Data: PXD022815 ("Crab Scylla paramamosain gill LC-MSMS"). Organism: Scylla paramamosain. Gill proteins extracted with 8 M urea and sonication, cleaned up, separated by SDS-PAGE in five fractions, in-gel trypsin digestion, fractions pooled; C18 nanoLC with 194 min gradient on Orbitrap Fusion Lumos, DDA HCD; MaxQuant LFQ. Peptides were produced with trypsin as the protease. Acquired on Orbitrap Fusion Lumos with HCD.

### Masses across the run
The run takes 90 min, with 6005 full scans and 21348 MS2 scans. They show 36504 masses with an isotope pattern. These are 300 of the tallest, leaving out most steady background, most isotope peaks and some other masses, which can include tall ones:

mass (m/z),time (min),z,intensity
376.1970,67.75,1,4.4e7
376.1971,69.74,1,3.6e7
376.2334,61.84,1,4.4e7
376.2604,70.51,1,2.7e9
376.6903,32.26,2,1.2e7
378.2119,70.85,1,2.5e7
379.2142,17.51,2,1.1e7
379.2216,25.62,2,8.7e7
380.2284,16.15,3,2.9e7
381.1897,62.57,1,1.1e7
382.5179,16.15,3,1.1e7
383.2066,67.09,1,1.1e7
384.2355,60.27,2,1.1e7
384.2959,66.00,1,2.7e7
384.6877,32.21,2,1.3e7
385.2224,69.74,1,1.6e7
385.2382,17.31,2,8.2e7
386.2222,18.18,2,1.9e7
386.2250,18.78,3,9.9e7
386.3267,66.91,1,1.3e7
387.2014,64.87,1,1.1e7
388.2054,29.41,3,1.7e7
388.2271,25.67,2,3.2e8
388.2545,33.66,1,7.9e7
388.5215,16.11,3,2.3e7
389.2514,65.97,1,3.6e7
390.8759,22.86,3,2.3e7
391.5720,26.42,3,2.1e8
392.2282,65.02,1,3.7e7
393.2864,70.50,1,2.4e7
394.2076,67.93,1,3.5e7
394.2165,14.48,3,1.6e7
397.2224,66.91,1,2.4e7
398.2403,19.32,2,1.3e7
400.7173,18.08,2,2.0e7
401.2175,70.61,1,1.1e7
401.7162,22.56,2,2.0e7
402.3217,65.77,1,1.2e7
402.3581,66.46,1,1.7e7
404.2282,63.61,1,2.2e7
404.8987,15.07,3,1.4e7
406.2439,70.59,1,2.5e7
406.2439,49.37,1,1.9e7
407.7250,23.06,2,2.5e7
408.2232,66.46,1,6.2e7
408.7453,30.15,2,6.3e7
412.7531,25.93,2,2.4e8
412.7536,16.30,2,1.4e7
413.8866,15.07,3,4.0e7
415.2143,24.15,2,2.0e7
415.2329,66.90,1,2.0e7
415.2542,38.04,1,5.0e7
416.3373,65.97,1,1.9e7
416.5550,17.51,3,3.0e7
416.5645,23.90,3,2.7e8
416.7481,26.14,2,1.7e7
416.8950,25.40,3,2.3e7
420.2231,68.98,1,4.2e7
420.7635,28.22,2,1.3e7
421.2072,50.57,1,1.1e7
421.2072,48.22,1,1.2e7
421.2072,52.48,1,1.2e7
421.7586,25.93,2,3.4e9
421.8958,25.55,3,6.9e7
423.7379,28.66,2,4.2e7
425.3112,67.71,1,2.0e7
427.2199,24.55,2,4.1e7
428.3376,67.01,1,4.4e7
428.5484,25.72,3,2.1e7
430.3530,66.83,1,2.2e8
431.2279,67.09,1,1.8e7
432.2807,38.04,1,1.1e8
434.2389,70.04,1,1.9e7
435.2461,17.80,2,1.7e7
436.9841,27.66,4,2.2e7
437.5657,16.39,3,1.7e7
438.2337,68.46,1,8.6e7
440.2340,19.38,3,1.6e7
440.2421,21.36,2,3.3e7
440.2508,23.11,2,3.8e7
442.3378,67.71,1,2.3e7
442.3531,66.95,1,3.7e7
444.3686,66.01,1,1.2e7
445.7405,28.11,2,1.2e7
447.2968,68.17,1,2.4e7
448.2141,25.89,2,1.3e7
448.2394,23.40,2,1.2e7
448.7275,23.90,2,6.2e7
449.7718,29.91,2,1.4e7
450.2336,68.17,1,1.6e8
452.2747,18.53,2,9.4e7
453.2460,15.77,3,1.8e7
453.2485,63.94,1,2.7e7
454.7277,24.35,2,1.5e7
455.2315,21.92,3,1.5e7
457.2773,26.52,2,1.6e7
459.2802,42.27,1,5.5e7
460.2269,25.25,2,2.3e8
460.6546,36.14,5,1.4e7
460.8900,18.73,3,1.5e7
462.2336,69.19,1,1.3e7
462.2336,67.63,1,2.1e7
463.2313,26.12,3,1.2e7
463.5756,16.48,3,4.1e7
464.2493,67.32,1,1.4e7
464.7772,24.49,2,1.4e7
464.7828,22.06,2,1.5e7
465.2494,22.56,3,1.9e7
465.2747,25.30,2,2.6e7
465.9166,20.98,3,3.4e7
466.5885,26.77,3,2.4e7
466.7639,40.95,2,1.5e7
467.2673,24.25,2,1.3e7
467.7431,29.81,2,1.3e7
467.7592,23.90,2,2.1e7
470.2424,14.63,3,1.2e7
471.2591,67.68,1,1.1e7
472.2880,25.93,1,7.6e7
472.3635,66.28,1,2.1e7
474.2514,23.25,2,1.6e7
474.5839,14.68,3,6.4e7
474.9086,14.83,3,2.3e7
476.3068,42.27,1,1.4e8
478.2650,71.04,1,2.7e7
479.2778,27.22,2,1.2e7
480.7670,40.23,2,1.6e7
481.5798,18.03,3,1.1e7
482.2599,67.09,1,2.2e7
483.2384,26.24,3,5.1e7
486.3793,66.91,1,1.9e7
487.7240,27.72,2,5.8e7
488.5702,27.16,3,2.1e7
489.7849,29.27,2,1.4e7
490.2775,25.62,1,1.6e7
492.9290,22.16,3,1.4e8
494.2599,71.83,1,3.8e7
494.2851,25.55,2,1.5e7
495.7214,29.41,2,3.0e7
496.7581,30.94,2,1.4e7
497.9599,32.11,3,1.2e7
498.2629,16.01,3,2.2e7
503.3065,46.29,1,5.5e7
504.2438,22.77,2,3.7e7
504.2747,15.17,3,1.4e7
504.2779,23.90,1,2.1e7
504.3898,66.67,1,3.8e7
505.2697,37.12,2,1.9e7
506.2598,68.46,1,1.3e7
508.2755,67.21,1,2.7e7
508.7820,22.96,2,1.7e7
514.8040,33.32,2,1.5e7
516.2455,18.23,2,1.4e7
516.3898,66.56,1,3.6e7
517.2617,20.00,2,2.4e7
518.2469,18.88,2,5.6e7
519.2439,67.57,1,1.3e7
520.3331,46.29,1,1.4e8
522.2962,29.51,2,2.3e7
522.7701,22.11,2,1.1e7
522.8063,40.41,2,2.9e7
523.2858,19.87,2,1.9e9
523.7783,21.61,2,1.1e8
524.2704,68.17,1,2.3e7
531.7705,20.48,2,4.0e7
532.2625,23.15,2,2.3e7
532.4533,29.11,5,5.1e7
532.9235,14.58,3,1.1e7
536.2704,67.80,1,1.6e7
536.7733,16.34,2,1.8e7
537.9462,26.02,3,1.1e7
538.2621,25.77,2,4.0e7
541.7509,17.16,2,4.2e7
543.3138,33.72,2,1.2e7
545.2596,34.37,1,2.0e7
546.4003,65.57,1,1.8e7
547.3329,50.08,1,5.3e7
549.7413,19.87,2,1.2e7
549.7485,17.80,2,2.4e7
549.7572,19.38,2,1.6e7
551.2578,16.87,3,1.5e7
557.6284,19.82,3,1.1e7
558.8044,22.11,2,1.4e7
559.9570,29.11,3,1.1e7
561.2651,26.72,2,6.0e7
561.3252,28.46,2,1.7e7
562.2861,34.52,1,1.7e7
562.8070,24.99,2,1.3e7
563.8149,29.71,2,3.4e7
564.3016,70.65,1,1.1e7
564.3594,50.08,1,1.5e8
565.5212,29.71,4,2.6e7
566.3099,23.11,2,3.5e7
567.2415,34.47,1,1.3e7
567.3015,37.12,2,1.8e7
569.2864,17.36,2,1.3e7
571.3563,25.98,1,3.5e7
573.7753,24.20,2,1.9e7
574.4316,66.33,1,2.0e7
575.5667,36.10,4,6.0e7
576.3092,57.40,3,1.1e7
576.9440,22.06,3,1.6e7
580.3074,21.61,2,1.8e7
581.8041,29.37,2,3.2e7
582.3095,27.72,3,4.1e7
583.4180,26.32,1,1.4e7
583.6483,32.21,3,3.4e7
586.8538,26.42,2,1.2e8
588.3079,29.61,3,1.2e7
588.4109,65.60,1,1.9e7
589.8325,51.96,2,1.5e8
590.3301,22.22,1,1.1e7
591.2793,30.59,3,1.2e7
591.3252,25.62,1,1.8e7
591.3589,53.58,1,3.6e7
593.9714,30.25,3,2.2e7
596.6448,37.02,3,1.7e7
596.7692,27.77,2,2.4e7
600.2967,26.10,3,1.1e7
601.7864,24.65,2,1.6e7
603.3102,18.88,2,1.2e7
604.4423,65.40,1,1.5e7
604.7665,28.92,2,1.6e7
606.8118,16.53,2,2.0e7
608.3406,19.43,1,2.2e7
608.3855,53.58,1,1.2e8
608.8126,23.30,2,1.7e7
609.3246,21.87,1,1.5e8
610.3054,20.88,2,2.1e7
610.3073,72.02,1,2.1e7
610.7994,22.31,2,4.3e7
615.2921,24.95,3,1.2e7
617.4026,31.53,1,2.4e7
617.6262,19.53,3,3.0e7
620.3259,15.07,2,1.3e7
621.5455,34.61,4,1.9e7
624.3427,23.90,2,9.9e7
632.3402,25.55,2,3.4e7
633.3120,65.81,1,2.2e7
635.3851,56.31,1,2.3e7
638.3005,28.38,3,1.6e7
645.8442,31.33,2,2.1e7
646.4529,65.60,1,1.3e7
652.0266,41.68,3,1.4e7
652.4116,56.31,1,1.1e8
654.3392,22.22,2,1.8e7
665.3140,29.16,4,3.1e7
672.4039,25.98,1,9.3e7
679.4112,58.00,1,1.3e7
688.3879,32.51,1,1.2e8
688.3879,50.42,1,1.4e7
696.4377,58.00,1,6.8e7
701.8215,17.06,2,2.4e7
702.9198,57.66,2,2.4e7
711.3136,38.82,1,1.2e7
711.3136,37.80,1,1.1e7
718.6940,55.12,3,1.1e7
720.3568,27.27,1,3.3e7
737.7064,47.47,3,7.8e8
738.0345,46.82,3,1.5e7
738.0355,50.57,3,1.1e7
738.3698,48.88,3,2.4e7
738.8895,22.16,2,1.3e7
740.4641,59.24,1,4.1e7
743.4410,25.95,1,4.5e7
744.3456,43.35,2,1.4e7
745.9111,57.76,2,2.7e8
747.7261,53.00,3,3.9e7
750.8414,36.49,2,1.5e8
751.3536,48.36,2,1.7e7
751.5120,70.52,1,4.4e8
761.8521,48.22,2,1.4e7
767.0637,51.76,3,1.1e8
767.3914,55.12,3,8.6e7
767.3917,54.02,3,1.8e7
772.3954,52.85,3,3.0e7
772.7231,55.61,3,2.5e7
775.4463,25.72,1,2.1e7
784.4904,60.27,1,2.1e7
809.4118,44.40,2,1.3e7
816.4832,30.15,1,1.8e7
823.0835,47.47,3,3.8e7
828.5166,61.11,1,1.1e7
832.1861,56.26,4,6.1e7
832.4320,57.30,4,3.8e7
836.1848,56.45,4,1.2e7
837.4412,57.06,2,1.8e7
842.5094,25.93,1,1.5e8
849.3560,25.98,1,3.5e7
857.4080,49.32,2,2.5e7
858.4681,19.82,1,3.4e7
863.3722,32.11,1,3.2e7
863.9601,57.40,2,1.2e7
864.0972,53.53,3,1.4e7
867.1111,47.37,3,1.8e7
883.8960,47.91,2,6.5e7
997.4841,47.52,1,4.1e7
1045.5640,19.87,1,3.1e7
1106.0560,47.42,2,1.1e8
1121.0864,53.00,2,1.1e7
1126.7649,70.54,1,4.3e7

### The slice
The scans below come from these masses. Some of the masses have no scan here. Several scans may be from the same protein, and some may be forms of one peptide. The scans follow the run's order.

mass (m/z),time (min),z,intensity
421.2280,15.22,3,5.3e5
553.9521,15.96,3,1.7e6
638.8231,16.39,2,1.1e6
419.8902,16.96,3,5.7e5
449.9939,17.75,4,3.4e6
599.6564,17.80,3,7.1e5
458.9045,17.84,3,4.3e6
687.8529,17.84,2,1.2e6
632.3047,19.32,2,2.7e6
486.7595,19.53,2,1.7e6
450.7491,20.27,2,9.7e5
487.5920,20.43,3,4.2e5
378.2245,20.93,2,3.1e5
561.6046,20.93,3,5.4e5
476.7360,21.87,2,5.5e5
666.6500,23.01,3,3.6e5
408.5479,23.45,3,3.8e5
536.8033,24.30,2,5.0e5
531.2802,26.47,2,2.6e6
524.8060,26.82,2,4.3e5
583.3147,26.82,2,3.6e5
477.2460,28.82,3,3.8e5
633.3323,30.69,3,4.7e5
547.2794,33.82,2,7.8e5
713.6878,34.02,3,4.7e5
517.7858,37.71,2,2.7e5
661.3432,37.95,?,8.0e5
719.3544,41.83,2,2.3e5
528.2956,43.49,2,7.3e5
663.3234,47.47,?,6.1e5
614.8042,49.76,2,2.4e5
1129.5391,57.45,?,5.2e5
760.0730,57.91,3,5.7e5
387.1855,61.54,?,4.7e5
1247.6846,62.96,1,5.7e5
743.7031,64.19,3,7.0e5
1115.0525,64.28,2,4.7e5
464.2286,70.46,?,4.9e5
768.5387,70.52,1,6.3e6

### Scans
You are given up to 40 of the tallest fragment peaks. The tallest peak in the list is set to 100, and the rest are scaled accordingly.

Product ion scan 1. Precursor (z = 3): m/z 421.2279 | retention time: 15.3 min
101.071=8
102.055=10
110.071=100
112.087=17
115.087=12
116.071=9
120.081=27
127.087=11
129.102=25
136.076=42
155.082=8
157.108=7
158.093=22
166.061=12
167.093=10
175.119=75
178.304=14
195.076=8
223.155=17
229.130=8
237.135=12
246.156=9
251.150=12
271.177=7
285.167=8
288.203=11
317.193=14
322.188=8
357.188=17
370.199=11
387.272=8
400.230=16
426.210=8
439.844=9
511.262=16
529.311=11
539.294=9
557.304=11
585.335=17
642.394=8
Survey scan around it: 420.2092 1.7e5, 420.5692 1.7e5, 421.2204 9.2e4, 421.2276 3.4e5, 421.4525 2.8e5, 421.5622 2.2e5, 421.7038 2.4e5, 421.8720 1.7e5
Marked peaks: 101.071 immonium Q, 102.055 immonium E, 112.087 immonium R-NH3, 157.108 y1-H2O, 158.093 y1-NH3, 175.119 y1, 229.130 y2-NH3, 246.156 y2, 317.193 y3, 357.188 b3, 400.230 y4-CH4SO, 529.311 a5, 539.294 b5-H2O, 557.304 b5
Call: AERVTLQM(+15.99)AAR (0.99)
From: Transglutaminase-like domain-containing protein (O3P69_012822, A0AAW0TQQ7)

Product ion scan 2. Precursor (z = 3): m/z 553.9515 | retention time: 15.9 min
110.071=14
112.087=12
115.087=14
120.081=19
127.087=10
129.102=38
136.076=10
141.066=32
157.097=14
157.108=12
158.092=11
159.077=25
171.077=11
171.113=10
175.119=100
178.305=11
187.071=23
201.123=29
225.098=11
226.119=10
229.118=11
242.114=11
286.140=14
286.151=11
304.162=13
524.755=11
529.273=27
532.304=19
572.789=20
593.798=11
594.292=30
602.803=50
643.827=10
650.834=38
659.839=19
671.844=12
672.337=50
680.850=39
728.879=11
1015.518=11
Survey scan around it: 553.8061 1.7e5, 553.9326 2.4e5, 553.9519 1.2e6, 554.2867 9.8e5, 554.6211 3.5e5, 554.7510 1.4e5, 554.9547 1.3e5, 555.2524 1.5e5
Marked peaks: 112.087 immonium R-NH3, 129.102 int GV-CO, 157.097 int GV, 157.108 y1-H2O, 158.092 y1-NH3, 159.077 a2, 171.113 int LG, 175.119 y1, 187.071 b2, 201.123 int DL-CO, 229.118 int DL, 286.140 int DLG, 286.151 y2-H2O, 304.162 y2, 593.798 y10-H2O^2+, 594.292 y10-NH3^2+, 602.803 y10^2+, 643.827 y11-NH3^2+, 671.844 y12-H2O^2+, 672.337 y12-NH3^2+, 680.850 y12^2+, 728.879 y13-NH3^2+
Call: ADLGVSTAAERERER (0.90)
From: Transglutaminase-like domain-containing protein (O3P69_012822, A0AAW0TQQ7)

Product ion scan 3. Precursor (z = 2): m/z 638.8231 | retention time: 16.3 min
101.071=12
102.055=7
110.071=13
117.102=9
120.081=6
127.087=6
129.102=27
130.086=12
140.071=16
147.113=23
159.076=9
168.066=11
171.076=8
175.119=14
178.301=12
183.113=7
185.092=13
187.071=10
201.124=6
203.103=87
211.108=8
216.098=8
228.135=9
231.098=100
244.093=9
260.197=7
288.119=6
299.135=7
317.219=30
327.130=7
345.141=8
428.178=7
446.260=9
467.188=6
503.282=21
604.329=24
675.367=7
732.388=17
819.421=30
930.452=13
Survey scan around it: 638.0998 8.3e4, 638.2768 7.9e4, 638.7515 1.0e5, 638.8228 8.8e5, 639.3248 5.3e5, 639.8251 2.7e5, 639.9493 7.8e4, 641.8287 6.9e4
Marked peaks: 102.055 immonium E, 129.102 y1-H2O, 130.086 y1-NH3, 147.113 y1, 201.124 y2-NH3, 203.103 a2, 231.098 b2, 675.367 y6, 930.452 b8
Call: TEEAK(+43.01)KAEEAK (0.35); other (0.65)
From: Uncharacterized protein (O3P69_017345, A0AAW0TVD5), if the peptide is right

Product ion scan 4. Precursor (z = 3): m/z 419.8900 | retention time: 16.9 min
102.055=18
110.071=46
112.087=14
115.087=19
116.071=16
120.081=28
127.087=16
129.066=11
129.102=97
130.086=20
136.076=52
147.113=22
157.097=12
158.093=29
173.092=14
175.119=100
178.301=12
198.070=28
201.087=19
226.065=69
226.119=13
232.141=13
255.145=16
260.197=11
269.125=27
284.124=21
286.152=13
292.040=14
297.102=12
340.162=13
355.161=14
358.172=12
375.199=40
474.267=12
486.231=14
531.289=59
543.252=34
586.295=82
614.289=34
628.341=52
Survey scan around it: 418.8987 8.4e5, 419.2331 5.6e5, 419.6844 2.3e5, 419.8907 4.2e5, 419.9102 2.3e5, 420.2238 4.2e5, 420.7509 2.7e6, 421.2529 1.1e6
Marked peaks: 102.055 a1, 112.087 immonium R-NH3, 158.093 y1-NH3, 175.119 y1, 269.125 b2-NH3, 286.152 b2, 340.162 b3-NH3, 358.172 y3-NH3, 375.199 y3, 474.267 y4, 486.231 b4, 531.289 y5, 543.252 b5, 586.295 a6, 614.289 b6
Call: ERAEGALGVAER (0.99)
From: Laminin subunit beta-1 (O3P69_007682, A0AAW0UY27)

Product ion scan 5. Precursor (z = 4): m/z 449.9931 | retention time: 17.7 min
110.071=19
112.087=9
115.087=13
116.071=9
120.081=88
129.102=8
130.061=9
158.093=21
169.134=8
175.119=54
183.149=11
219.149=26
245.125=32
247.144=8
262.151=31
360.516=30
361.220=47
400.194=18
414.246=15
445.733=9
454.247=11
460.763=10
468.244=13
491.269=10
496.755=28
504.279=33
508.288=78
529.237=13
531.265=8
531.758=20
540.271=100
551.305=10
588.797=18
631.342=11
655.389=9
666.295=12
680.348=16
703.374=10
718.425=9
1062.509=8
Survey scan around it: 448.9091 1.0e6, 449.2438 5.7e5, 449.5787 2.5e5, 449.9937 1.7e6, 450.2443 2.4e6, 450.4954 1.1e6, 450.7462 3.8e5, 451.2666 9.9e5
Marked peaks: 110.071 immonium H, 112.087 immonium R-NH3, 120.081 immonium F, 158.093 y1-NH3, 175.119 y1, 219.149 int FV-CO, 245.125 y2-NH3, 247.144 int FV, 262.151 y2, 360.516 b10^3+, 361.220 y3, 400.194 int ARGD, 414.246 b4, 454.247 b8^2+, 508.288 y4, 531.265 b10-H2O^2+, 531.758 b10-NH3^2+, 540.271 b10^2+, 551.305 b5, 588.797 b11^2+, 680.348 b6, 718.425 y6, 1062.509 b10-NH3
Call: SGLRHEARGDPIFVSR (0.99)
From: Transglutaminase-like domain-containing protein (O3P69_012822, A0AAW0TQQ7)

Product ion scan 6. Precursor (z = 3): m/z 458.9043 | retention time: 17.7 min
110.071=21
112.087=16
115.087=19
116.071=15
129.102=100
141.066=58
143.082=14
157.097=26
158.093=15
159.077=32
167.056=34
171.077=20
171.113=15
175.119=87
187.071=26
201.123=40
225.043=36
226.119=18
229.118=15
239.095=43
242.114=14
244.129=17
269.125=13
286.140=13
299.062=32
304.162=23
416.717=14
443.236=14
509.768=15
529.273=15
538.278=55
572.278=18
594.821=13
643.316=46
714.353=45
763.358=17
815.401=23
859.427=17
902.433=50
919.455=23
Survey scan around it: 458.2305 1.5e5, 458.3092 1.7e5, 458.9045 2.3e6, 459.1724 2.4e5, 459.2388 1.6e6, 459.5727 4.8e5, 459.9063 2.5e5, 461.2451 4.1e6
Relative to scan 2, this peptide measures about 285.14 Da lighter. Recurring here: that scan's b2, y1 and y2. Shifted by that mass, divided by the ion's charge: scan 2's y12^2+ to 538.278 (y10^2+ here).
Marked peaks: 112.087 immonium R-NH3, 115.087 int AA-CO, 129.102 int GV-CO, 143.082 int AA, 157.097 int GV, 158.093 y1-NH3, 159.077 a2, 171.113 int LG, 175.119 y1, 187.071 b2, 201.123 int DL-CO, 226.119 int GVS-H2O, 229.118 int DL, 244.129 int GVS, 286.140 int DLG, 304.162 y2, 416.717 y7^2+, 443.236 y3-NH3, 509.768 y9^2+, 529.273 y10-H2O^2+, 538.278 y10^2+, 572.278 y4-NH3, 594.821 y11^2+, 643.316 y5-NH3, 714.353 y6-NH3, 815.401 y7-NH3, 902.433 y8-NH3, 919.455 y8
Call: ADLGVSTAAERER (0.99)
From: Transglutaminase-like domain-containing protein (O3P69_012822, A0AAW0TQQ7)

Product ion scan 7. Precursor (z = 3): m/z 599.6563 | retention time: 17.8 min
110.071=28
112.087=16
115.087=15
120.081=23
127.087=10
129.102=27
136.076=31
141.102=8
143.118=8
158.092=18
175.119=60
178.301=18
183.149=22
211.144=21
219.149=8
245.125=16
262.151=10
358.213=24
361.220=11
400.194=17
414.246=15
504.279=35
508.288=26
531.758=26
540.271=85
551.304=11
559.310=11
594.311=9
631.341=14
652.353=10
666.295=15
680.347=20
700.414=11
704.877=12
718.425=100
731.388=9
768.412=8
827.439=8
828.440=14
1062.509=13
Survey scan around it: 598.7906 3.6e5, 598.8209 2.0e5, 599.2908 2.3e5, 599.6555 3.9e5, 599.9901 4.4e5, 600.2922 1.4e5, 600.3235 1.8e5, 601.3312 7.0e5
The same neutral mass as scan 5, at another charge and at about the same time. Recurring here: that scan's b5, b6, b10^2+, y1, y2, y3, y4 and y6.
Marked peaks: 110.071 immonium H, 112.087 immonium R-NH3, 120.081 immonium F, 158.092 y1-NH3, 175.119 y1, 183.149 int PI-CO, 211.144 int PI, 245.125 y2-NH3, 262.151 y2, 358.213 int PIF, 361.220 y3, 400.194 int ARGD, 414.246 b4, 508.288 y4, 531.758 b10-NH3^2+, 540.271 b10^2+, 551.304 b5, 559.310 y10^2+, 652.353 a6, 680.347 b6, 700.414 y6-H2O, 718.425 y6, 768.412 b14^2+, 1062.509 b10-NH3
Call: SGLRHEARGDPIFVSR (0.99)
From: Transglutaminase-like domain-containing protein (O3P69_012822, A0AAW0TQQ7)

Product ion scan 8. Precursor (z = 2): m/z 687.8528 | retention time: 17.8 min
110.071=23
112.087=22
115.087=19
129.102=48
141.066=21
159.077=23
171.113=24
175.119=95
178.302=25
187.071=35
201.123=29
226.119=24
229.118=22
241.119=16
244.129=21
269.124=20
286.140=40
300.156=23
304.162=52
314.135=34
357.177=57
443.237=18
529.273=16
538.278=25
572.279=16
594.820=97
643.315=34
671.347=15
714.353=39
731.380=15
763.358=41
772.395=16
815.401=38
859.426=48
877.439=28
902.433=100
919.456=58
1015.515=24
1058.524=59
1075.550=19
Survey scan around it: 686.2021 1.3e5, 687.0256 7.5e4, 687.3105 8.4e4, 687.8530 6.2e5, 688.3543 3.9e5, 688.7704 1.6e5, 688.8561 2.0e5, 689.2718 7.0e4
Same neutral mass as scan 6, in a different charge state and at about the same time. The peaks in common include scan 6's b2, y1, y2, y8, y10^2+ and y11^2+.
Marked peaks: 112.087 immonium R-NH3, 159.077 a2, 171.113 int LG, 175.119 y1, 187.071 b2, 201.123 int DL-CO, 226.119 int GVS-H2O, 229.118 int DL, 244.129 int GVS, 286.140 int DLG, 300.156 b3, 304.162 y2, 357.177 b4, 443.237 y3-NH3, 529.273 y10-H2O^2+, 538.278 y10^2+, 572.279 y4-NH3, 594.820 y11^2+, 643.315 y5-NH3, 714.353 y6-NH3, 731.380 y6, 815.401 y7-NH3, 902.433 y8-NH3, 919.456 y8, 1058.524 y10-NH3, 1075.550 y10
Call: ADLGVSTAAERER (0.99)
From: Transglutaminase-like domain-containing protein (O3P69_012822, A0AAW0TQQ7)

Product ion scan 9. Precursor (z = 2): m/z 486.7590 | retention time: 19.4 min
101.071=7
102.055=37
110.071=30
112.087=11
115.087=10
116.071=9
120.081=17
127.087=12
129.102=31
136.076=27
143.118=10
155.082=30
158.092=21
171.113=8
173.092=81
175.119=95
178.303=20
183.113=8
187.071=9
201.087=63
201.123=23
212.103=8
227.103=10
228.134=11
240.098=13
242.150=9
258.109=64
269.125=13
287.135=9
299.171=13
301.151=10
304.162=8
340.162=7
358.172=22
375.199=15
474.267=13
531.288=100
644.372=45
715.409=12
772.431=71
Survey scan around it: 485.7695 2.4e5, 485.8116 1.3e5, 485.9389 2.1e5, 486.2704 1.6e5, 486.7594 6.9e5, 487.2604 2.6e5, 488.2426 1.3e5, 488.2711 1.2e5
Relative to scan 4, the neutral mass is about 285.14 Da lighter. Recurring here: that scan's y1, y3, y4 and y5. Moved by the same mass: that scan's b4 to 201.087 (b2 here), b5 to 258.109 (b3 here).
Marked peaks: 102.055 immonium E, 112.087 immonium R-NH3, 143.118 int LG-CO, 158.092 y1-NH3, 171.113 int LG, 173.092 a2, 175.119 y1, 187.071 int EG, 201.087 b2, 228.134 int GVA, 240.098 b3-H2O, 242.150 int GAL, 258.109 b3, 287.135 y2-NH3, 299.171 int GALG, 304.162 y2, 358.172 y3-NH3, 375.199 y3, 474.267 y4, 531.288 y5, 644.372 y6, 715.409 y7, 772.431 y8
Call: AEGALGVAER (0.99)
From: Laminin subunit beta-1 (O3P69_007682, A0AAW0UY27)

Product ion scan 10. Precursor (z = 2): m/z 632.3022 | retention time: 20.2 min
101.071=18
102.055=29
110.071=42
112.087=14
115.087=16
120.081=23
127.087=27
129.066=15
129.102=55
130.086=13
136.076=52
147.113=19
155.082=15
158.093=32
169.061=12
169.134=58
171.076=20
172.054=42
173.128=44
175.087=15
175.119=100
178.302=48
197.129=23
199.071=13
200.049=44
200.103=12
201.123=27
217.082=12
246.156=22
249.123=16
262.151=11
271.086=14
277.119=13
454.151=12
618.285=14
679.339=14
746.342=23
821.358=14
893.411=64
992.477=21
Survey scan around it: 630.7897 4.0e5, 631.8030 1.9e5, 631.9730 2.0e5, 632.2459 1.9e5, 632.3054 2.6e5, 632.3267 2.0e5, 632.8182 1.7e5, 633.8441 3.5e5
Marked peaks: 101.071 immonium Q, 102.055 immonium E, 112.087 immonium R-NH3, 120.081 immonium F, 158.093 y1-NH3, 175.119 y1, 246.156 y2, 618.285 y5, 746.342 y6, 893.411 y7, 992.477 y8
Call: SSPVFQENEAR (0.99)
From: methylcrotonoyl-CoA carboxylase (O3P69_019281, A0AAW0SV51)

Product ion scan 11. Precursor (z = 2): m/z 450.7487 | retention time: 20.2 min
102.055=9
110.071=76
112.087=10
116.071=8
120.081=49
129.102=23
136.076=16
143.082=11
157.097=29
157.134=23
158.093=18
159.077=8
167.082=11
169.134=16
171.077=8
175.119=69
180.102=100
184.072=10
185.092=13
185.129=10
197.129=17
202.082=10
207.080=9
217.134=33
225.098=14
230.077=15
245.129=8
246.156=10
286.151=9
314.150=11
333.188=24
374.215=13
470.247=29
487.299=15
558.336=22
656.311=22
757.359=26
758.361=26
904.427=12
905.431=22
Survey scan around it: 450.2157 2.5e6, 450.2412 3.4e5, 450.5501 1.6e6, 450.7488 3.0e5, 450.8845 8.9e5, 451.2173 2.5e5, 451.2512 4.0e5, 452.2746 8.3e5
Marked peaks: 112.087 immonium R-NH3, 158.093 y1-NH3, 175.119 y1, 202.082 a2, 230.077 b2, 286.151 y2-NH3, 374.215 y3, 487.299 y4, 558.336 y5
Call: NDLALAQR (0.99)
From: Laminin subunit beta-1 (O3P69_007682, A0AAW0UY27)
Further peaks fit a co-eluting peptide: LM(+15.99)SPFTGEHSAR, 3+, precursor 450.22. Ions: 246.156 y2, 333.188 y3, 470.247 y4, 656.311 y6, 757.359 y7, 904.427 y8

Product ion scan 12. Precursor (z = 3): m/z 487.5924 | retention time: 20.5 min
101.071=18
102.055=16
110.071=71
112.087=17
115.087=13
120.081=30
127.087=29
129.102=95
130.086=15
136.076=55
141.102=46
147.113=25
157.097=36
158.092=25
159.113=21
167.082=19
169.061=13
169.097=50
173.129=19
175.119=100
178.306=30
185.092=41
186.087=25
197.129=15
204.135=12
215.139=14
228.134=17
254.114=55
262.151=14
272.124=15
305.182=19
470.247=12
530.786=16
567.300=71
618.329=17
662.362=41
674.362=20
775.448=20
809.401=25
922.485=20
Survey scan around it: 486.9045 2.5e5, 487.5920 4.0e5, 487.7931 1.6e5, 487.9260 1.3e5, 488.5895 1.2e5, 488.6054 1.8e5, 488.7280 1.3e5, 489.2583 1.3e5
Marked peaks: 101.071 immonium Q, 110.071 immonium H, 112.087 immonium R-NH3, 141.102 int PA-CO, 157.097 a2, 158.092 y1-NH3, 167.082 b2-H2O, 169.097 int PA, 175.119 y1, 185.092 b2, 197.129 int VP, 228.134 int LN, 254.114 b3-H2O, 262.151 y2, 272.124 b3, 470.247 y4, 567.300 y5, 809.401 y7, 922.485 y8
Call: SPSVPALNQPAHSR (0.99)
From: SH3 domain-containing protein (O3P69_018198, A0AAW0TJM4)

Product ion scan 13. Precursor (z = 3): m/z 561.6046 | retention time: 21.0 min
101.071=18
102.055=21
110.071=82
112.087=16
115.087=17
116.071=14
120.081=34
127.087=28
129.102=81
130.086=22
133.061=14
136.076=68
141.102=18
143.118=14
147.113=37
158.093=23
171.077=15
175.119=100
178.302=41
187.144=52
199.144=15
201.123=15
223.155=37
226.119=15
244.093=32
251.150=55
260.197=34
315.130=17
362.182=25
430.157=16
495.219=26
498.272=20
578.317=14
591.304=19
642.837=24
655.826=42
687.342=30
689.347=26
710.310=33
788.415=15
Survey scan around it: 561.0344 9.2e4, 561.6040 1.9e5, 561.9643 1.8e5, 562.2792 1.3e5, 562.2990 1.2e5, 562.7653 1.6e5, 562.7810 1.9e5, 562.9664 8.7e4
Marked peaks: 101.071 immonium Q, 102.055 immonium E, 110.071 immonium H, 129.102 y1-H2O, 130.086 y1-NH3, 147.113 y1, 223.155 a2, 251.150 b2, 260.197 y2, 315.130 int DQA, 362.182 b3-H2O, 430.157 int DQAD, 495.219 b4, 689.347 y6, 710.310 b6, 788.415 y7
Call: HLEDTNNAVDQADLK (0.99)
From: Laminin subunit beta-1 (O3P69_007682, A0AAW0UY27)

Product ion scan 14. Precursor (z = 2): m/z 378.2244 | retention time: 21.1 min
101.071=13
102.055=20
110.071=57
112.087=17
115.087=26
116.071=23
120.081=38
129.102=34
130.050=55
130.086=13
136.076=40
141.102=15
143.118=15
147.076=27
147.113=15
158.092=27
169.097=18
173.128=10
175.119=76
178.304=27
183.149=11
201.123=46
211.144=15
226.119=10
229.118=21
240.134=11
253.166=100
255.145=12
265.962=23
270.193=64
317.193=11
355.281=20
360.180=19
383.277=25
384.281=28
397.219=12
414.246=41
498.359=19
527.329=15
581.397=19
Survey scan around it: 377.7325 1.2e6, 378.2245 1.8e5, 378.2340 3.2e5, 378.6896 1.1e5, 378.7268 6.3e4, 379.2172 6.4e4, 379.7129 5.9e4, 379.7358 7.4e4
Marked peaks: 102.055 immonium E, 112.087 immonium R-NH3, 158.092 y1-NH3, 175.119 y1, 201.123 a2, 229.118 b2, 240.134 int PAA, 317.193 y3, 397.219 y4-NH3, 414.246 y4, 527.329 y5
Call: VELPAAR (0.98)
From: Cytosol aminopeptidase domain-containing protein (O3P69_003824, A0AAW0UFT0)

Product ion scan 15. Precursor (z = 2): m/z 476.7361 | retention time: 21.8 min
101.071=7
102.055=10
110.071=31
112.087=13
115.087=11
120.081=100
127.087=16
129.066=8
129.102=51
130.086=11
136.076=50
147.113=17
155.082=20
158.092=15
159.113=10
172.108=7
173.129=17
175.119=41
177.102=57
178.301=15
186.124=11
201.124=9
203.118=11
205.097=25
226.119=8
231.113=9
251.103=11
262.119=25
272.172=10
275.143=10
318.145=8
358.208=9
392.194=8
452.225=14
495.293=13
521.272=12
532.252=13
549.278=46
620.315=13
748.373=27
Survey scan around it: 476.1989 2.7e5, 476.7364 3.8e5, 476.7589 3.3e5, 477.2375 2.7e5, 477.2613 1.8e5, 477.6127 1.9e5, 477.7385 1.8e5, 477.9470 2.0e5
Marked peaks: 101.071 int GA-CO, 112.087 immonium R-NH3, 120.081 immonium F, 127.087 int PG-CO, 129.066 int GA, 136.076 immonium Y, 155.082 int PG, 158.092 y1-NH3, 175.119 y1, 177.102 a2, 205.097 b2, 226.119 int APG, 262.119 b3, 275.143 y5^2+, 318.145 int PGY, 452.225 y4, 532.252 y5-NH3, 549.278 y5, 620.315 y6, 748.373 y8
Call: GFGAAPGYGR (0.99)
From: Laminin subunit beta-1 (O3P69_007682, A0AAW0UY27)

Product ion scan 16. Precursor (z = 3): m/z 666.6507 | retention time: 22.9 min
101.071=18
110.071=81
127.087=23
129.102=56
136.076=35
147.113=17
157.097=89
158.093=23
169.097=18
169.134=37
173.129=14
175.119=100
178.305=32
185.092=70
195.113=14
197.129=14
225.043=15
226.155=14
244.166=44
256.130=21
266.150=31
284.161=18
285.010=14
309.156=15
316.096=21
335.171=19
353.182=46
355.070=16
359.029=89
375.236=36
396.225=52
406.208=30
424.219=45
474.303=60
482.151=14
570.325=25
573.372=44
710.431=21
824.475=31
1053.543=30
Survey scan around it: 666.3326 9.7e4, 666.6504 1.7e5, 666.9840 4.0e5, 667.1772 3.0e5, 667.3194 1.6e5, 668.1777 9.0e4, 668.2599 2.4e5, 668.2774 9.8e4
Marked peaks: 101.071 immonium Q, 110.071 immonium H, 157.097 a2, 158.093 y1-NH3, 169.134 int PV-CO, 175.119 y1, 185.092 b2, 197.129 int PV, 266.150 b3-H2O, 284.161 b3, 375.236 y3, 474.303 y4, 573.372 y5, 710.431 y6, 824.475 y7, 1053.543 y9
Call: SPVQGM(+15.99)DDVNDNHVVTVR (0.99)
From: 5'-3' exoribonuclease 2 homolog (O3P69_002775, A0AAW0UR47)

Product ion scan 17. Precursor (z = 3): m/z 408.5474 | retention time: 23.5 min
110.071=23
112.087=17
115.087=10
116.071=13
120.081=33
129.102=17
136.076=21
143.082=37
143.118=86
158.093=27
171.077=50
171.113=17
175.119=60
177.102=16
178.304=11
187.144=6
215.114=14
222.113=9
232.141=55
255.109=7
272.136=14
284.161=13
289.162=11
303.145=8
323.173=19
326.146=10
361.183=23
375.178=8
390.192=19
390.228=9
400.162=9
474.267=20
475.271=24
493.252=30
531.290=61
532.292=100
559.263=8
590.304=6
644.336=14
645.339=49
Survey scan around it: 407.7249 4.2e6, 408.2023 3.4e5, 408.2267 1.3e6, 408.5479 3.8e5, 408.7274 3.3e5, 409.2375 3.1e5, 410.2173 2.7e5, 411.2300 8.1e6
Marked peaks: 112.087 immonium R-NH3, 120.081 immonium F, 136.076 immonium Y, 158.093 y1-NH3, 175.119 y1, 272.136 y2-NH3, 289.162 y2, 493.252 y4
Call: NYRPSIGFNR (0.90)
From: 5'-3' exoribonuclease 2 homolog (O3P69_002775, A0AAW0UR47)

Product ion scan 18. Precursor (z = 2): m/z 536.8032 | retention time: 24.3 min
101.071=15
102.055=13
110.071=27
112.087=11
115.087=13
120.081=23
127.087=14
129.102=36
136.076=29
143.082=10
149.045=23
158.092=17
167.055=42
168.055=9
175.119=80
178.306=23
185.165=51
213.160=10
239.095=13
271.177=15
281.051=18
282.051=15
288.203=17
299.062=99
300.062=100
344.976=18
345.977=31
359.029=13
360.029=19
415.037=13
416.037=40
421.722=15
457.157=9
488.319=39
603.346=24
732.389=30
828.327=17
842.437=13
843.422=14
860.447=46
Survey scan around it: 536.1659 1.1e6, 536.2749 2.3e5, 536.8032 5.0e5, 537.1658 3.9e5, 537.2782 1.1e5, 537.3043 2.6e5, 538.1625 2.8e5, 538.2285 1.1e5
Marked peaks: 101.071 immonium Q, 102.055 immonium E, 112.087 immonium R-NH3, 158.092 y1-NH3, 175.119 y1, 185.165 a2, 213.160 b2, 271.177 y2-NH3, 288.203 y2, 421.722 y7-H2O^2+, 488.319 y4, 603.346 y5, 732.389 y6, 842.437 y7-H2O, 843.422 y7-NH3, 860.447 y7
Call: VIQEDTVIR (0.99)
From: Cytochrome P450 302a1, mitochondrial (O3P69_015840, A0AAW0T8F6)

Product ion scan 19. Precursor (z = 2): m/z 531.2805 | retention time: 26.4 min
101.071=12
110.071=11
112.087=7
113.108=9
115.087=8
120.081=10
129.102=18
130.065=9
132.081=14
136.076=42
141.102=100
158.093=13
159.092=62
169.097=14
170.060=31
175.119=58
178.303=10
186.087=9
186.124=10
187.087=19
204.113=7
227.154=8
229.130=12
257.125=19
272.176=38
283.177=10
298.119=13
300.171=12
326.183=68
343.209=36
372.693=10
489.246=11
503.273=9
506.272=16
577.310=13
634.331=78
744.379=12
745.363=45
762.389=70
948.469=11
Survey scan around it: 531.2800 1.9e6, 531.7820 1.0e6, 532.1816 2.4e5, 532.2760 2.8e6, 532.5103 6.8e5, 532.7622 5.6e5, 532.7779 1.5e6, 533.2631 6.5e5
Marked peaks: 101.071 immonium Q, 112.087 immonium R-NH3, 136.076 immonium Y, 141.102 int PA-CO, 158.093 y1-NH3, 159.092 immonium W, 169.097 int PA, 175.119 y1, 186.087 int QG, 229.130 y2-NH3, 257.125 int QGA, 272.176 a2, 300.171 b2, 326.183 y3-NH3, 343.209 y3, 489.246 y4-NH3, 506.272 y4, 577.310 y5, 634.331 y6, 745.363 y7-NH3, 762.389 y7, 948.469 y8
Call: IWQGAYPAR (0.99)
From: Transglutaminase-like domain-containing protein (O3P69_012822, A0AAW0TQQ7)

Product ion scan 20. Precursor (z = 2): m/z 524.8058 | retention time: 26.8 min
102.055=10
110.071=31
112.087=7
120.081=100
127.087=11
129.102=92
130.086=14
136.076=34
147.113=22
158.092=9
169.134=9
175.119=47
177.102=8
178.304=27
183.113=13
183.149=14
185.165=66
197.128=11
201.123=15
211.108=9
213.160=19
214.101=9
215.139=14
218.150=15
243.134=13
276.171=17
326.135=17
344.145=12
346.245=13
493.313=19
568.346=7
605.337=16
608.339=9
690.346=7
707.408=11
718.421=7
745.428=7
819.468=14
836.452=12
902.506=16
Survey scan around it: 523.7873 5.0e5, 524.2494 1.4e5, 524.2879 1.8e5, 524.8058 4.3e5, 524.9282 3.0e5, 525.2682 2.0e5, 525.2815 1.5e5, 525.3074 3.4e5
Marked peaks: 102.055 immonium E, 120.081 immonium F, 129.102 y1-H2O, 130.086 y1-NH3, 147.113 y1, 185.165 a2, 201.123 y2-NH3, 213.160 b2, 215.139 int LE-CO, 218.150 y2, 243.134 int LE, 276.171 int FK, 326.135 int EVD-H2O, 344.145 int EVD, 346.245 y3, 493.313 y4, 608.339 y5, 707.408 y6, 836.452 y7, 902.506 b8
Call: VLEVDFKAK (0.99)
From: Transglutaminase-like domain-containing protein (O3P69_012822, A0AAW0TQQ7)

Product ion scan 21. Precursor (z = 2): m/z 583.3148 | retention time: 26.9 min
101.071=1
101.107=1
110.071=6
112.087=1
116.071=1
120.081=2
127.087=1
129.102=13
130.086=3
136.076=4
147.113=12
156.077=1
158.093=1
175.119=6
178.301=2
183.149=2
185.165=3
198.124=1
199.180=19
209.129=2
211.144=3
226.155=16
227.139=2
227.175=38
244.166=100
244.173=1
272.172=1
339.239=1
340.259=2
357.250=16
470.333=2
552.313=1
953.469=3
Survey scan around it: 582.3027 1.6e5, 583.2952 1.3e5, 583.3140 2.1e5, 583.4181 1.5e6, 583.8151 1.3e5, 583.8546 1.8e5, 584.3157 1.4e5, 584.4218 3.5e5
Marked peaks: 101.071 immonium Q, 112.087 immonium R-NH3, 136.076 immonium Y, 158.093 y1-NH3, 175.119 y1, 185.165 a2, 552.313 y4, 953.469 y8
Call: LVSAQDTIYR (0.90)
From: Cytochrome P450 302a1, mitochondrial (O3P69_015840, A0AAW0T8F6)

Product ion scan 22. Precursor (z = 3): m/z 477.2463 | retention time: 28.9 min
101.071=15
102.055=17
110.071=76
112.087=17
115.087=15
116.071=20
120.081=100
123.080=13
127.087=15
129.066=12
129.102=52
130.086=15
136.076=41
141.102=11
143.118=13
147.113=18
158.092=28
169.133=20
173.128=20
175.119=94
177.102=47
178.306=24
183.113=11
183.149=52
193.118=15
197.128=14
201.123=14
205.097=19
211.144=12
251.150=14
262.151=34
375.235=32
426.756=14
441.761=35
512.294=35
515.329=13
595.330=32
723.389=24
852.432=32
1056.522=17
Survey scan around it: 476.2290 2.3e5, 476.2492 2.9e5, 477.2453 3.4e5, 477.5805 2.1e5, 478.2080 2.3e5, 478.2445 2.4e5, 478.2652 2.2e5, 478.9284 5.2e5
Marked peaks: 101.071 immonium Q, 102.055 immonium E, 110.071 immonium H, 112.087 immonium R-NH3, 120.081 immonium F, 158.092 y1-NH3, 169.133 a2, 175.119 y1, 197.128 b2, 262.151 y2, 375.235 y3, 512.294 y4, 595.330 y5-CH4SO, 723.389 y6-CH4SO, 852.432 y7-CH4SO, 1056.522 y9-CH4SO
Call: VPLGFEQM(+15.99)HLSR (0.70); other (0.30)
From: Rho GTPase-activating protein 17 (O3P69_019385, A0AAW0SVP4), if the peptide is right

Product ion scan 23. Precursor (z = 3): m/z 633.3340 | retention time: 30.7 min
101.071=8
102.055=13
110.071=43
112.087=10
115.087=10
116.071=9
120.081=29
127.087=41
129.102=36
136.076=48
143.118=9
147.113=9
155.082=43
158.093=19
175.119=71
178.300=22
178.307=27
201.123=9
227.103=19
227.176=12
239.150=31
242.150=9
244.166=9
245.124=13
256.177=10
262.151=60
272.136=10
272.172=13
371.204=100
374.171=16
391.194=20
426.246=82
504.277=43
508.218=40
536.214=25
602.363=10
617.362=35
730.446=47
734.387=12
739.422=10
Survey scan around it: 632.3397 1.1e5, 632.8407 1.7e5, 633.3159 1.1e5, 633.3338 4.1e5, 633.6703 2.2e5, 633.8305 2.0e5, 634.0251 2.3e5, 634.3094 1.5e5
Marked peaks: 101.071 immonium Q, 102.055 immonium E, 110.071 immonium H, 112.087 immonium R-NH3, 127.087 a2, 136.076 immonium Y, 155.082 b2, 158.093 y1-NH3, 175.119 y1, 602.363 y5, 734.387 y12^2+, 739.422 y6
Call: GPYISEQDRLHSLVQR (0.90)
From: Laminin subunit beta-1 (O3P69_007682, A0AAW0UY27)

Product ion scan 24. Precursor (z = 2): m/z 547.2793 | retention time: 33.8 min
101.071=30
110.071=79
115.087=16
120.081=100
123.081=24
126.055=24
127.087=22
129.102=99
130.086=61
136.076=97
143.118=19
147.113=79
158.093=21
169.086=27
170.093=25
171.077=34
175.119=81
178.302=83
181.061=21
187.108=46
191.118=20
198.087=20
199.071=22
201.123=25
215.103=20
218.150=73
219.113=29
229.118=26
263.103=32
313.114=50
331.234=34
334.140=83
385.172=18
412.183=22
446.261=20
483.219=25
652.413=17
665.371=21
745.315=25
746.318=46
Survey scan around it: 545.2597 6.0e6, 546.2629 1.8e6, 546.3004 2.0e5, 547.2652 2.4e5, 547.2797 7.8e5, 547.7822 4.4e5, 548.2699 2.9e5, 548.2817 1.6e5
Marked peaks: 101.071 a1, 120.081 immonium F, 129.102 y1-H2O, 130.086 y1-NH3, 147.113 y1, 198.087 b2-H2O, 199.071 b2-NH3, 201.123 y2-NH3, 218.150 y2, 313.114 b3-H2O, 331.234 y3, 334.140 int AFD, 412.183 b4-H2O, 446.261 y4, 483.219 b5-H2O, 745.315 b7-H2O
Call: QSDVAFDLAK (0.90)
From: Laminin subunit beta-1 (O3P69_007682, A0AAW0UY27)

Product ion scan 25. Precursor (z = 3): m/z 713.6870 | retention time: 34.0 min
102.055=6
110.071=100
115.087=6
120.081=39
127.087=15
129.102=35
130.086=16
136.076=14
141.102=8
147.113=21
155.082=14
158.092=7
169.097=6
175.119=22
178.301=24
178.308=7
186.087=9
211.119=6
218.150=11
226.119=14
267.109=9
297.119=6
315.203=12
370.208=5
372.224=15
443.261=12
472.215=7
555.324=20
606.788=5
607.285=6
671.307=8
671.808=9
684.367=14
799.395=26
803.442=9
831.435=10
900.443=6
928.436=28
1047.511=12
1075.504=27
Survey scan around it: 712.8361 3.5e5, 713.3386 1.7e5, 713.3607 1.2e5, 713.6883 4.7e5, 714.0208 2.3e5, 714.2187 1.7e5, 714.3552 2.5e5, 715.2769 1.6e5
Marked peaks: 102.055 a1, 110.071 immonium H, 120.081 immonium F, 127.087 int GP-CO, 129.102 y1-H2O, 130.086 y1-NH3, 141.102 int PA-CO, 147.113 y1, 155.082 int GP, 158.092 int AN-CO, 169.097 int PA, 186.087 int AN, 218.150 y2, 226.119 int AGP, 267.109 int HE, 315.203 y3, 372.224 y4, 443.261 y5, 472.215 b4, 606.788 b10^2+, 607.285 b10^2+ iso1, 671.307 b11^2+, 671.808 b11^2+ iso1, 684.367 b6, 799.395 b7, 900.443 a8, 928.436 b8, 1047.511 a9, 1075.504 b9
Call: EDARVIDEFHEANAVAGPAK (0.99)
From: Transglutaminase-like domain-containing protein (O3P69_012822, A0AAW0TQQ7)

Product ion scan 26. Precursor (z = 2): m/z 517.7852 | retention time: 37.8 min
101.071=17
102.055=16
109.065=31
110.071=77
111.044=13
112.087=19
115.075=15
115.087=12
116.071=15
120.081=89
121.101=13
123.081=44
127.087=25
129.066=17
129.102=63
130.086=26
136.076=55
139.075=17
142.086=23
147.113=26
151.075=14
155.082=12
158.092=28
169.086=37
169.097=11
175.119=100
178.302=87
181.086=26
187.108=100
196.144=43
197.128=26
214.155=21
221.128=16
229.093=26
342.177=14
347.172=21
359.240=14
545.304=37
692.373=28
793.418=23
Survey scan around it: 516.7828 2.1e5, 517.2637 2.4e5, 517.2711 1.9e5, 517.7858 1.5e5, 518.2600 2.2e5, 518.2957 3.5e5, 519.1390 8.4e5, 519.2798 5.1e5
Marked peaks: 101.071 a1, 102.055 immonium E, 112.087 immonium R-NH3, 120.081 immonium F, 158.092 y1-NH3, 175.119 y1, 214.155 a2, 359.240 y3, 545.304 y5, 692.373 y6, 793.418 y7
Call: QLTFGEIAR (0.99)
From: methylcrotonoyl-CoA carboxylase (O3P69_019281, A0AAW0SV51)

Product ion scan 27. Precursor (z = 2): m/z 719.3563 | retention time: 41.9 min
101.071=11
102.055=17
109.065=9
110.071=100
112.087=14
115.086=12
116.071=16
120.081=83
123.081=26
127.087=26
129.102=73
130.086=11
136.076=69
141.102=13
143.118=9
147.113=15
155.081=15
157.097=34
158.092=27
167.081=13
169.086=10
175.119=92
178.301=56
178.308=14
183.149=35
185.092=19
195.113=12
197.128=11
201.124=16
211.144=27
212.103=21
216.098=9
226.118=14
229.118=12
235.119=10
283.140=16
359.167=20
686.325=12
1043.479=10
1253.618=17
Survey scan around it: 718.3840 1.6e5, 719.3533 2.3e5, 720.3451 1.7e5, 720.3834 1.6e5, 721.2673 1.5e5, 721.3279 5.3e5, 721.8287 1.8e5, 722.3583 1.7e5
Marked peaks: 102.055 immonium E, 112.087 immonium R-NH3, 120.081 immonium F, 136.076 immonium Y, 157.097 a2, 158.092 y1-NH3, 167.081 b2-H2O, 175.119 y1, 185.092 b2, 686.325 y5, 1043.479 y8, 1253.618 y10
Call: SPPLVEESYFNR (0.90)
From: Laminin subunit beta-1 (O3P69_007682, A0AAW0UY27)

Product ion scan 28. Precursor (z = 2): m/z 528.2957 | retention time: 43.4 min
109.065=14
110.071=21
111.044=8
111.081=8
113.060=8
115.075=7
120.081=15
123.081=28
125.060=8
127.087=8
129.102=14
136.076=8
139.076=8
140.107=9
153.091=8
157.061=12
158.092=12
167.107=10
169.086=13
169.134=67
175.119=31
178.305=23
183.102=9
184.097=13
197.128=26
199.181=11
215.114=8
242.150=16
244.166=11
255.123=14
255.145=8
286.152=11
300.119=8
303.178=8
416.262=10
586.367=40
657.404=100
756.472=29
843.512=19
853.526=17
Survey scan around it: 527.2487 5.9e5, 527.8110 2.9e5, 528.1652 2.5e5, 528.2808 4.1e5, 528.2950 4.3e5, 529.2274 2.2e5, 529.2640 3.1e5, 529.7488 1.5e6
Marked peaks: 158.092 y1-NH3, 175.119 y1, 215.114 y2-NH3, 242.150 int AGL, 286.152 y3-NH3, 300.119 b3, 303.178 y3, 416.262 y4, 586.367 y6, 657.404 y7, 756.472 y8, 853.526 y9
Call: SDPVAGLLAGR (0.99)
From: Laminin subunit beta-1 (O3P69_007682, A0AAW0UY27)

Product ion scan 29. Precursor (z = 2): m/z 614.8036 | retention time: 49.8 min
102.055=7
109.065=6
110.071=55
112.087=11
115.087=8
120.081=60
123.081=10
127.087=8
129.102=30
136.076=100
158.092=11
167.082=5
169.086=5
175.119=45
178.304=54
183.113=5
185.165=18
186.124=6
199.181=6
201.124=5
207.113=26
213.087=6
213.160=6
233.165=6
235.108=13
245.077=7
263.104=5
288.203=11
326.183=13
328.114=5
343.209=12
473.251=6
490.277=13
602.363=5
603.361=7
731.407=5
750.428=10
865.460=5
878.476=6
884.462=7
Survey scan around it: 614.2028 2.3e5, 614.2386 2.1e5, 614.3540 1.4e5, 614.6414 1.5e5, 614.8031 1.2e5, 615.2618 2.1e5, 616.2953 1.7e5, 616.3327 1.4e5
Marked peaks: 102.055 immonium E, 112.087 immonium R-NH3, 120.081 immonium F, 136.076 immonium Y, 158.092 y1-NH3, 175.119 y1, 207.113 a2, 235.108 b2, 245.077 int ED, 263.104 int DF, 326.183 y3-NH3, 343.209 y3, 473.251 y4-NH3, 490.277 y4, 603.361 y5, 750.428 y6, 865.460 y7
Call: YAEDFIFPAR (0.99)
From: 5'-3' exoribonuclease 2 homolog (O3P69_002775, A0AAW0UR47)

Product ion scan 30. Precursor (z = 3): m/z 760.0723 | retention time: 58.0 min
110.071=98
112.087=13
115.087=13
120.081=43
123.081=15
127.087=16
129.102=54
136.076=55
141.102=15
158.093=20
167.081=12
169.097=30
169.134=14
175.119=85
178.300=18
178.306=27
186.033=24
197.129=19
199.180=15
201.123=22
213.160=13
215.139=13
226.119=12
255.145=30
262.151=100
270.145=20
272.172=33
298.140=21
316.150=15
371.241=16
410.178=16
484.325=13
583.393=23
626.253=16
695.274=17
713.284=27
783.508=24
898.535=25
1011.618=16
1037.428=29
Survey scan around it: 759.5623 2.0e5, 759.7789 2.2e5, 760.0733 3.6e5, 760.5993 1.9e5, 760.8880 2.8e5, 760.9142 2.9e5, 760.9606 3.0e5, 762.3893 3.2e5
Marked peaks: 110.071 immonium H, 112.087 immonium R-NH3, 158.093 y1-NH3, 169.134 int VP-CO, 175.119 y1, 197.129 int VP, 201.123 int SI, 213.160 int VL, 255.145 y2-NH3, 272.172 y2, 298.140 int IDS-H2O, 316.150 int IDS, 371.241 y3, 410.178 b4, 484.325 y4, 583.393 y5, 626.253 b6, 695.274 b7-H2O, 713.284 b7, 783.508 y7, 898.535 y8, 1011.618 y9, 1037.428 b11-H2O
Call: SNAHTDSPSASVLIDSIVLVPR (0.99)
From: Laminin subunit beta-1 (O3P69_007682, A0AAW0UY27)

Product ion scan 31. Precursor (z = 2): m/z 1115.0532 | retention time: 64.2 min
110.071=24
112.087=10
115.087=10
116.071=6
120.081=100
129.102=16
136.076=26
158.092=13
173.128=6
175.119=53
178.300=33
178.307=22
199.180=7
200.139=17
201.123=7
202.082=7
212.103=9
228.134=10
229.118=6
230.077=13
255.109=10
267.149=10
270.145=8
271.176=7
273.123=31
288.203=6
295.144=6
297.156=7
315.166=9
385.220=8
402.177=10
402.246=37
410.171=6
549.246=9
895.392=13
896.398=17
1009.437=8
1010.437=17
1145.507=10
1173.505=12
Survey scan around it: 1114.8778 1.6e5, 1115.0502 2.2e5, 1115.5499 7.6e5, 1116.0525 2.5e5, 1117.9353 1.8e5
Marked peaks: 112.087 immonium R-NH3, 116.071 a1, 120.081 immonium F, 136.076 immonium Y, 158.092 y1-NH3, 173.128 int SL-CO, 175.119 y1, 200.139 int LN-CO, 201.123 int SL, 202.082 int NS, 228.134 int LN, 229.118 int ID, 230.077 int DN, 267.149 int FF-CO, 271.176 y2-NH3, 273.123 b2-H2O, 288.203 y2, 295.144 int FF, 297.156 int LNS-H2O, 315.166 int LNS, 385.220 y3-NH3, 402.246 y3, 410.171 int FFD, 895.392 b7, 1009.437 b8
Call: (+42.01)-TFFDRADNYLNSLIDNIR (0.90)
From: Transglutaminase-like domain-containing protein (O3P69_012822, A0AAW0TQQ7)

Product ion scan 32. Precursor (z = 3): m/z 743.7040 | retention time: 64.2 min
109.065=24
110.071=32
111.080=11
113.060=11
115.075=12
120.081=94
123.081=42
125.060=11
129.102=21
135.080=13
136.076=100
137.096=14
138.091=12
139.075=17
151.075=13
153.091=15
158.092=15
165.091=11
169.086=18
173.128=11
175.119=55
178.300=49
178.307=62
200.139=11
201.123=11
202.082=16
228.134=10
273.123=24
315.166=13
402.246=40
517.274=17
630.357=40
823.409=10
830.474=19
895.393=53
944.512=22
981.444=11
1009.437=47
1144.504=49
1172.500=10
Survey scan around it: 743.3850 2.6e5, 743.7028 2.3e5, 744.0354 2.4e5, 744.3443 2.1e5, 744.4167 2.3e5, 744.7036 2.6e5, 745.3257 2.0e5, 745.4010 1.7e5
The same neutral mass as scan 31, in a different charge state and at about the same time. The peaks in common include that scan's b7, b8, y1 and y3.
Marked peaks: 120.081 immonium F, 136.076 immonium Y, 158.092 y1-NH3, 173.128 int SL-CO, 175.119 y1, 200.139 int LN-CO, 201.123 int SL, 202.082 int NS, 228.134 int LN, 273.123 b2-H2O, 315.166 int LNS, 402.246 y3, 517.274 y4, 630.357 y5, 830.474 y7, 895.393 b7, 944.512 y8, 981.444 a8, 1009.437 b8, 1144.504 a9, 1172.500 b9
Call: (+42.01)-TFFDRADNYLNSLIDNIR (0.99)
From: Transglutaminase-like domain-containing protein (O3P69_012822, A0AAW0TQQ7)

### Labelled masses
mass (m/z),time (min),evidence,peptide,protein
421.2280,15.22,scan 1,AERVTLQM(+15.99)AAR,Transglutaminase-like domain-containing protein (A0AAW0TQQ7)
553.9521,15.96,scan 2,ADLGVSTAAERERER,Transglutaminase-like domain-containing protein (A0AAW0TQQ7)
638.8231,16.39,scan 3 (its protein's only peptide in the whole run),TEEAK(+43.01)KAEEAK (only a guess),"Uncharacterized protein (A0AAW0TVD5), if the peptide is right (rests on one peptide)"
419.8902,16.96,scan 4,ERAEGALGVAER,Laminin subunit beta-1 (A0AAW0UY27)
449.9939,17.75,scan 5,SGLRHEARGDPIFVSR,Transglutaminase-like domain-containing protein (A0AAW0TQQ7)
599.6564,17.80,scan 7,SGLRHEARGDPIFVSR,Transglutaminase-like domain-containing protein (A0AAW0TQQ7)
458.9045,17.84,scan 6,ADLGVSTAAERER,Transglutaminase-like domain-containing protein (A0AAW0TQQ7)
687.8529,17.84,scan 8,ADLGVSTAAERER,Transglutaminase-like domain-containing protein (A0AAW0TQQ7)
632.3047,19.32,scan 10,SSPVFQENEAR,methylcrotonoyl-CoA carboxylase (A0AAW0SV51)
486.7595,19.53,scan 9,AEGALGVAER,Laminin subunit beta-1 (A0AAW0UY27)
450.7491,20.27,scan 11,NDLALAQR,Laminin subunit beta-1 (A0AAW0UY27)
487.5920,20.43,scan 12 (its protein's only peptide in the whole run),SPSVPALNQPAHSR,SH3 domain-containing protein (A0AAW0TJM4) (rests on one peptide)
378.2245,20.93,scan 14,VELPAAR,Cytosol aminopeptidase domain-containing protein (A0AAW0UFT0)
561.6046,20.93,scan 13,HLEDTNNAVDQADLK,Laminin subunit beta-1 (A0AAW0UY27)
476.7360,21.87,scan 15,GFGAAPGYGR,Laminin subunit beta-1 (A0AAW0UY27)
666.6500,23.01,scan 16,SPVQGM(+15.99)DDVNDNHVVTVR,5'-3' exoribonuclease 2 homolog (A0AAW0UR47)
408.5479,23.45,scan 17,NYRPSIGFNR,5'-3' exoribonuclease 2 homolog (A0AAW0UR47)
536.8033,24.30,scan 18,VIQEDTVIR,"Cytochrome P450 302a1, mitochondrial (A0AAW0T8F6)"
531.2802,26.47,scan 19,IWQGAYPAR,Transglutaminase-like domain-containing protein (A0AAW0TQQ7)
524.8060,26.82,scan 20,VLEVDFKAK,Transglutaminase-like domain-containing protein (A0AAW0TQQ7)
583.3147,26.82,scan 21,LVSAQDTIYR,"Cytochrome P450 302a1, mitochondrial (A0AAW0T8F6)"
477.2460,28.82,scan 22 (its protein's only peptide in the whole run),VPLGFEQM(+15.99)HLSR (uncertain),"Rho GTPase-activating protein 17 (A0AAW0SVP4), if the peptide is right (rests on one peptide)"
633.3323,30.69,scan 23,GPYISEQDRLHSLVQR,Laminin subunit beta-1 (A0AAW0UY27)
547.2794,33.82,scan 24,QSDVAFDLAK,Laminin subunit beta-1 (A0AAW0UY27)
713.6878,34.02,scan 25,EDARVIDEFHEANAVAGPAK,Transglutaminase-like domain-containing protein (A0AAW0TQQ7)
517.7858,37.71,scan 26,QLTFGEIAR,methylcrotonoyl-CoA carboxylase (A0AAW0SV51)
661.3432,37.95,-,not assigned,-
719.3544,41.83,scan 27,SPPLVEESYFNR,Laminin subunit beta-1 (A0AAW0UY27)
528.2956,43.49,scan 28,SDPVAGLLAGR,Laminin subunit beta-1 (A0AAW0UY27)
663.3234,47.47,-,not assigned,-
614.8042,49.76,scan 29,YAEDFIFPAR,5'-3' exoribonuclease 2 homolog (A0AAW0UR47)
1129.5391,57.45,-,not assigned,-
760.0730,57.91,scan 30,SNAHTDSPSASVLIDSIVLVPR,Laminin subunit beta-1 (A0AAW0UY27)
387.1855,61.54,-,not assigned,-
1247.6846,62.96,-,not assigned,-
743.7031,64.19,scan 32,(+42.01)-TFFDRADNYLNSLIDNIR,Transglutaminase-like domain-containing protein (A0AAW0TQQ7)
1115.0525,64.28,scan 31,(+42.01)-TFFDRADNYLNSLIDNIR,Transglutaminase-like domain-containing protein (A0AAW0TQQ7)
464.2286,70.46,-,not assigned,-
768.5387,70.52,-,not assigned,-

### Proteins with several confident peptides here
- Scans 1, 2, 5, 6, 7, 8, 19, 20, 25, 31 and 32: 8 peptides of Transglutaminase-like domain-containing protein (O3P69_012822, A0AAW0TQQ7). These scans cover residues 118-179, 320-328, 352-367 and 606-616 of its 846 residues.
- Scans 4, 9, 11, 13, 15, 23, 24, 27, 28 and 30: 10 peptides of Laminin subunit beta-1 (O3P69_007682, A0AAW0UY27). These scans cover residues 175-186, 337-362, 751-761, 1055-1076, 1831-1840, 1926-1933, 1943-1954 and 2028-2042 of its 2149 residues.
- Scans 10 and 26: 2 peptides of methylcrotonoyl-CoA carboxylase (O3P69_019281, A0AAW0SV51). These scans cover residues 13-21 and 131-141 of its 505 residues.
- Scans 16, 17 and 29: 3 peptides of 5'-3' exoribonuclease 2 homolog (O3P69_002775, A0AAW0UR47). These scans cover residues 724-741, 747-756 and 780-789 of its 1090 residues.
- Scans 18 and 21: 2 peptides of Cytochrome P450 302a1, mitochondrial (O3P69_015840, A0AAW0T8F6). These scans cover residues 280-289 and 421-429 of its 538 residues.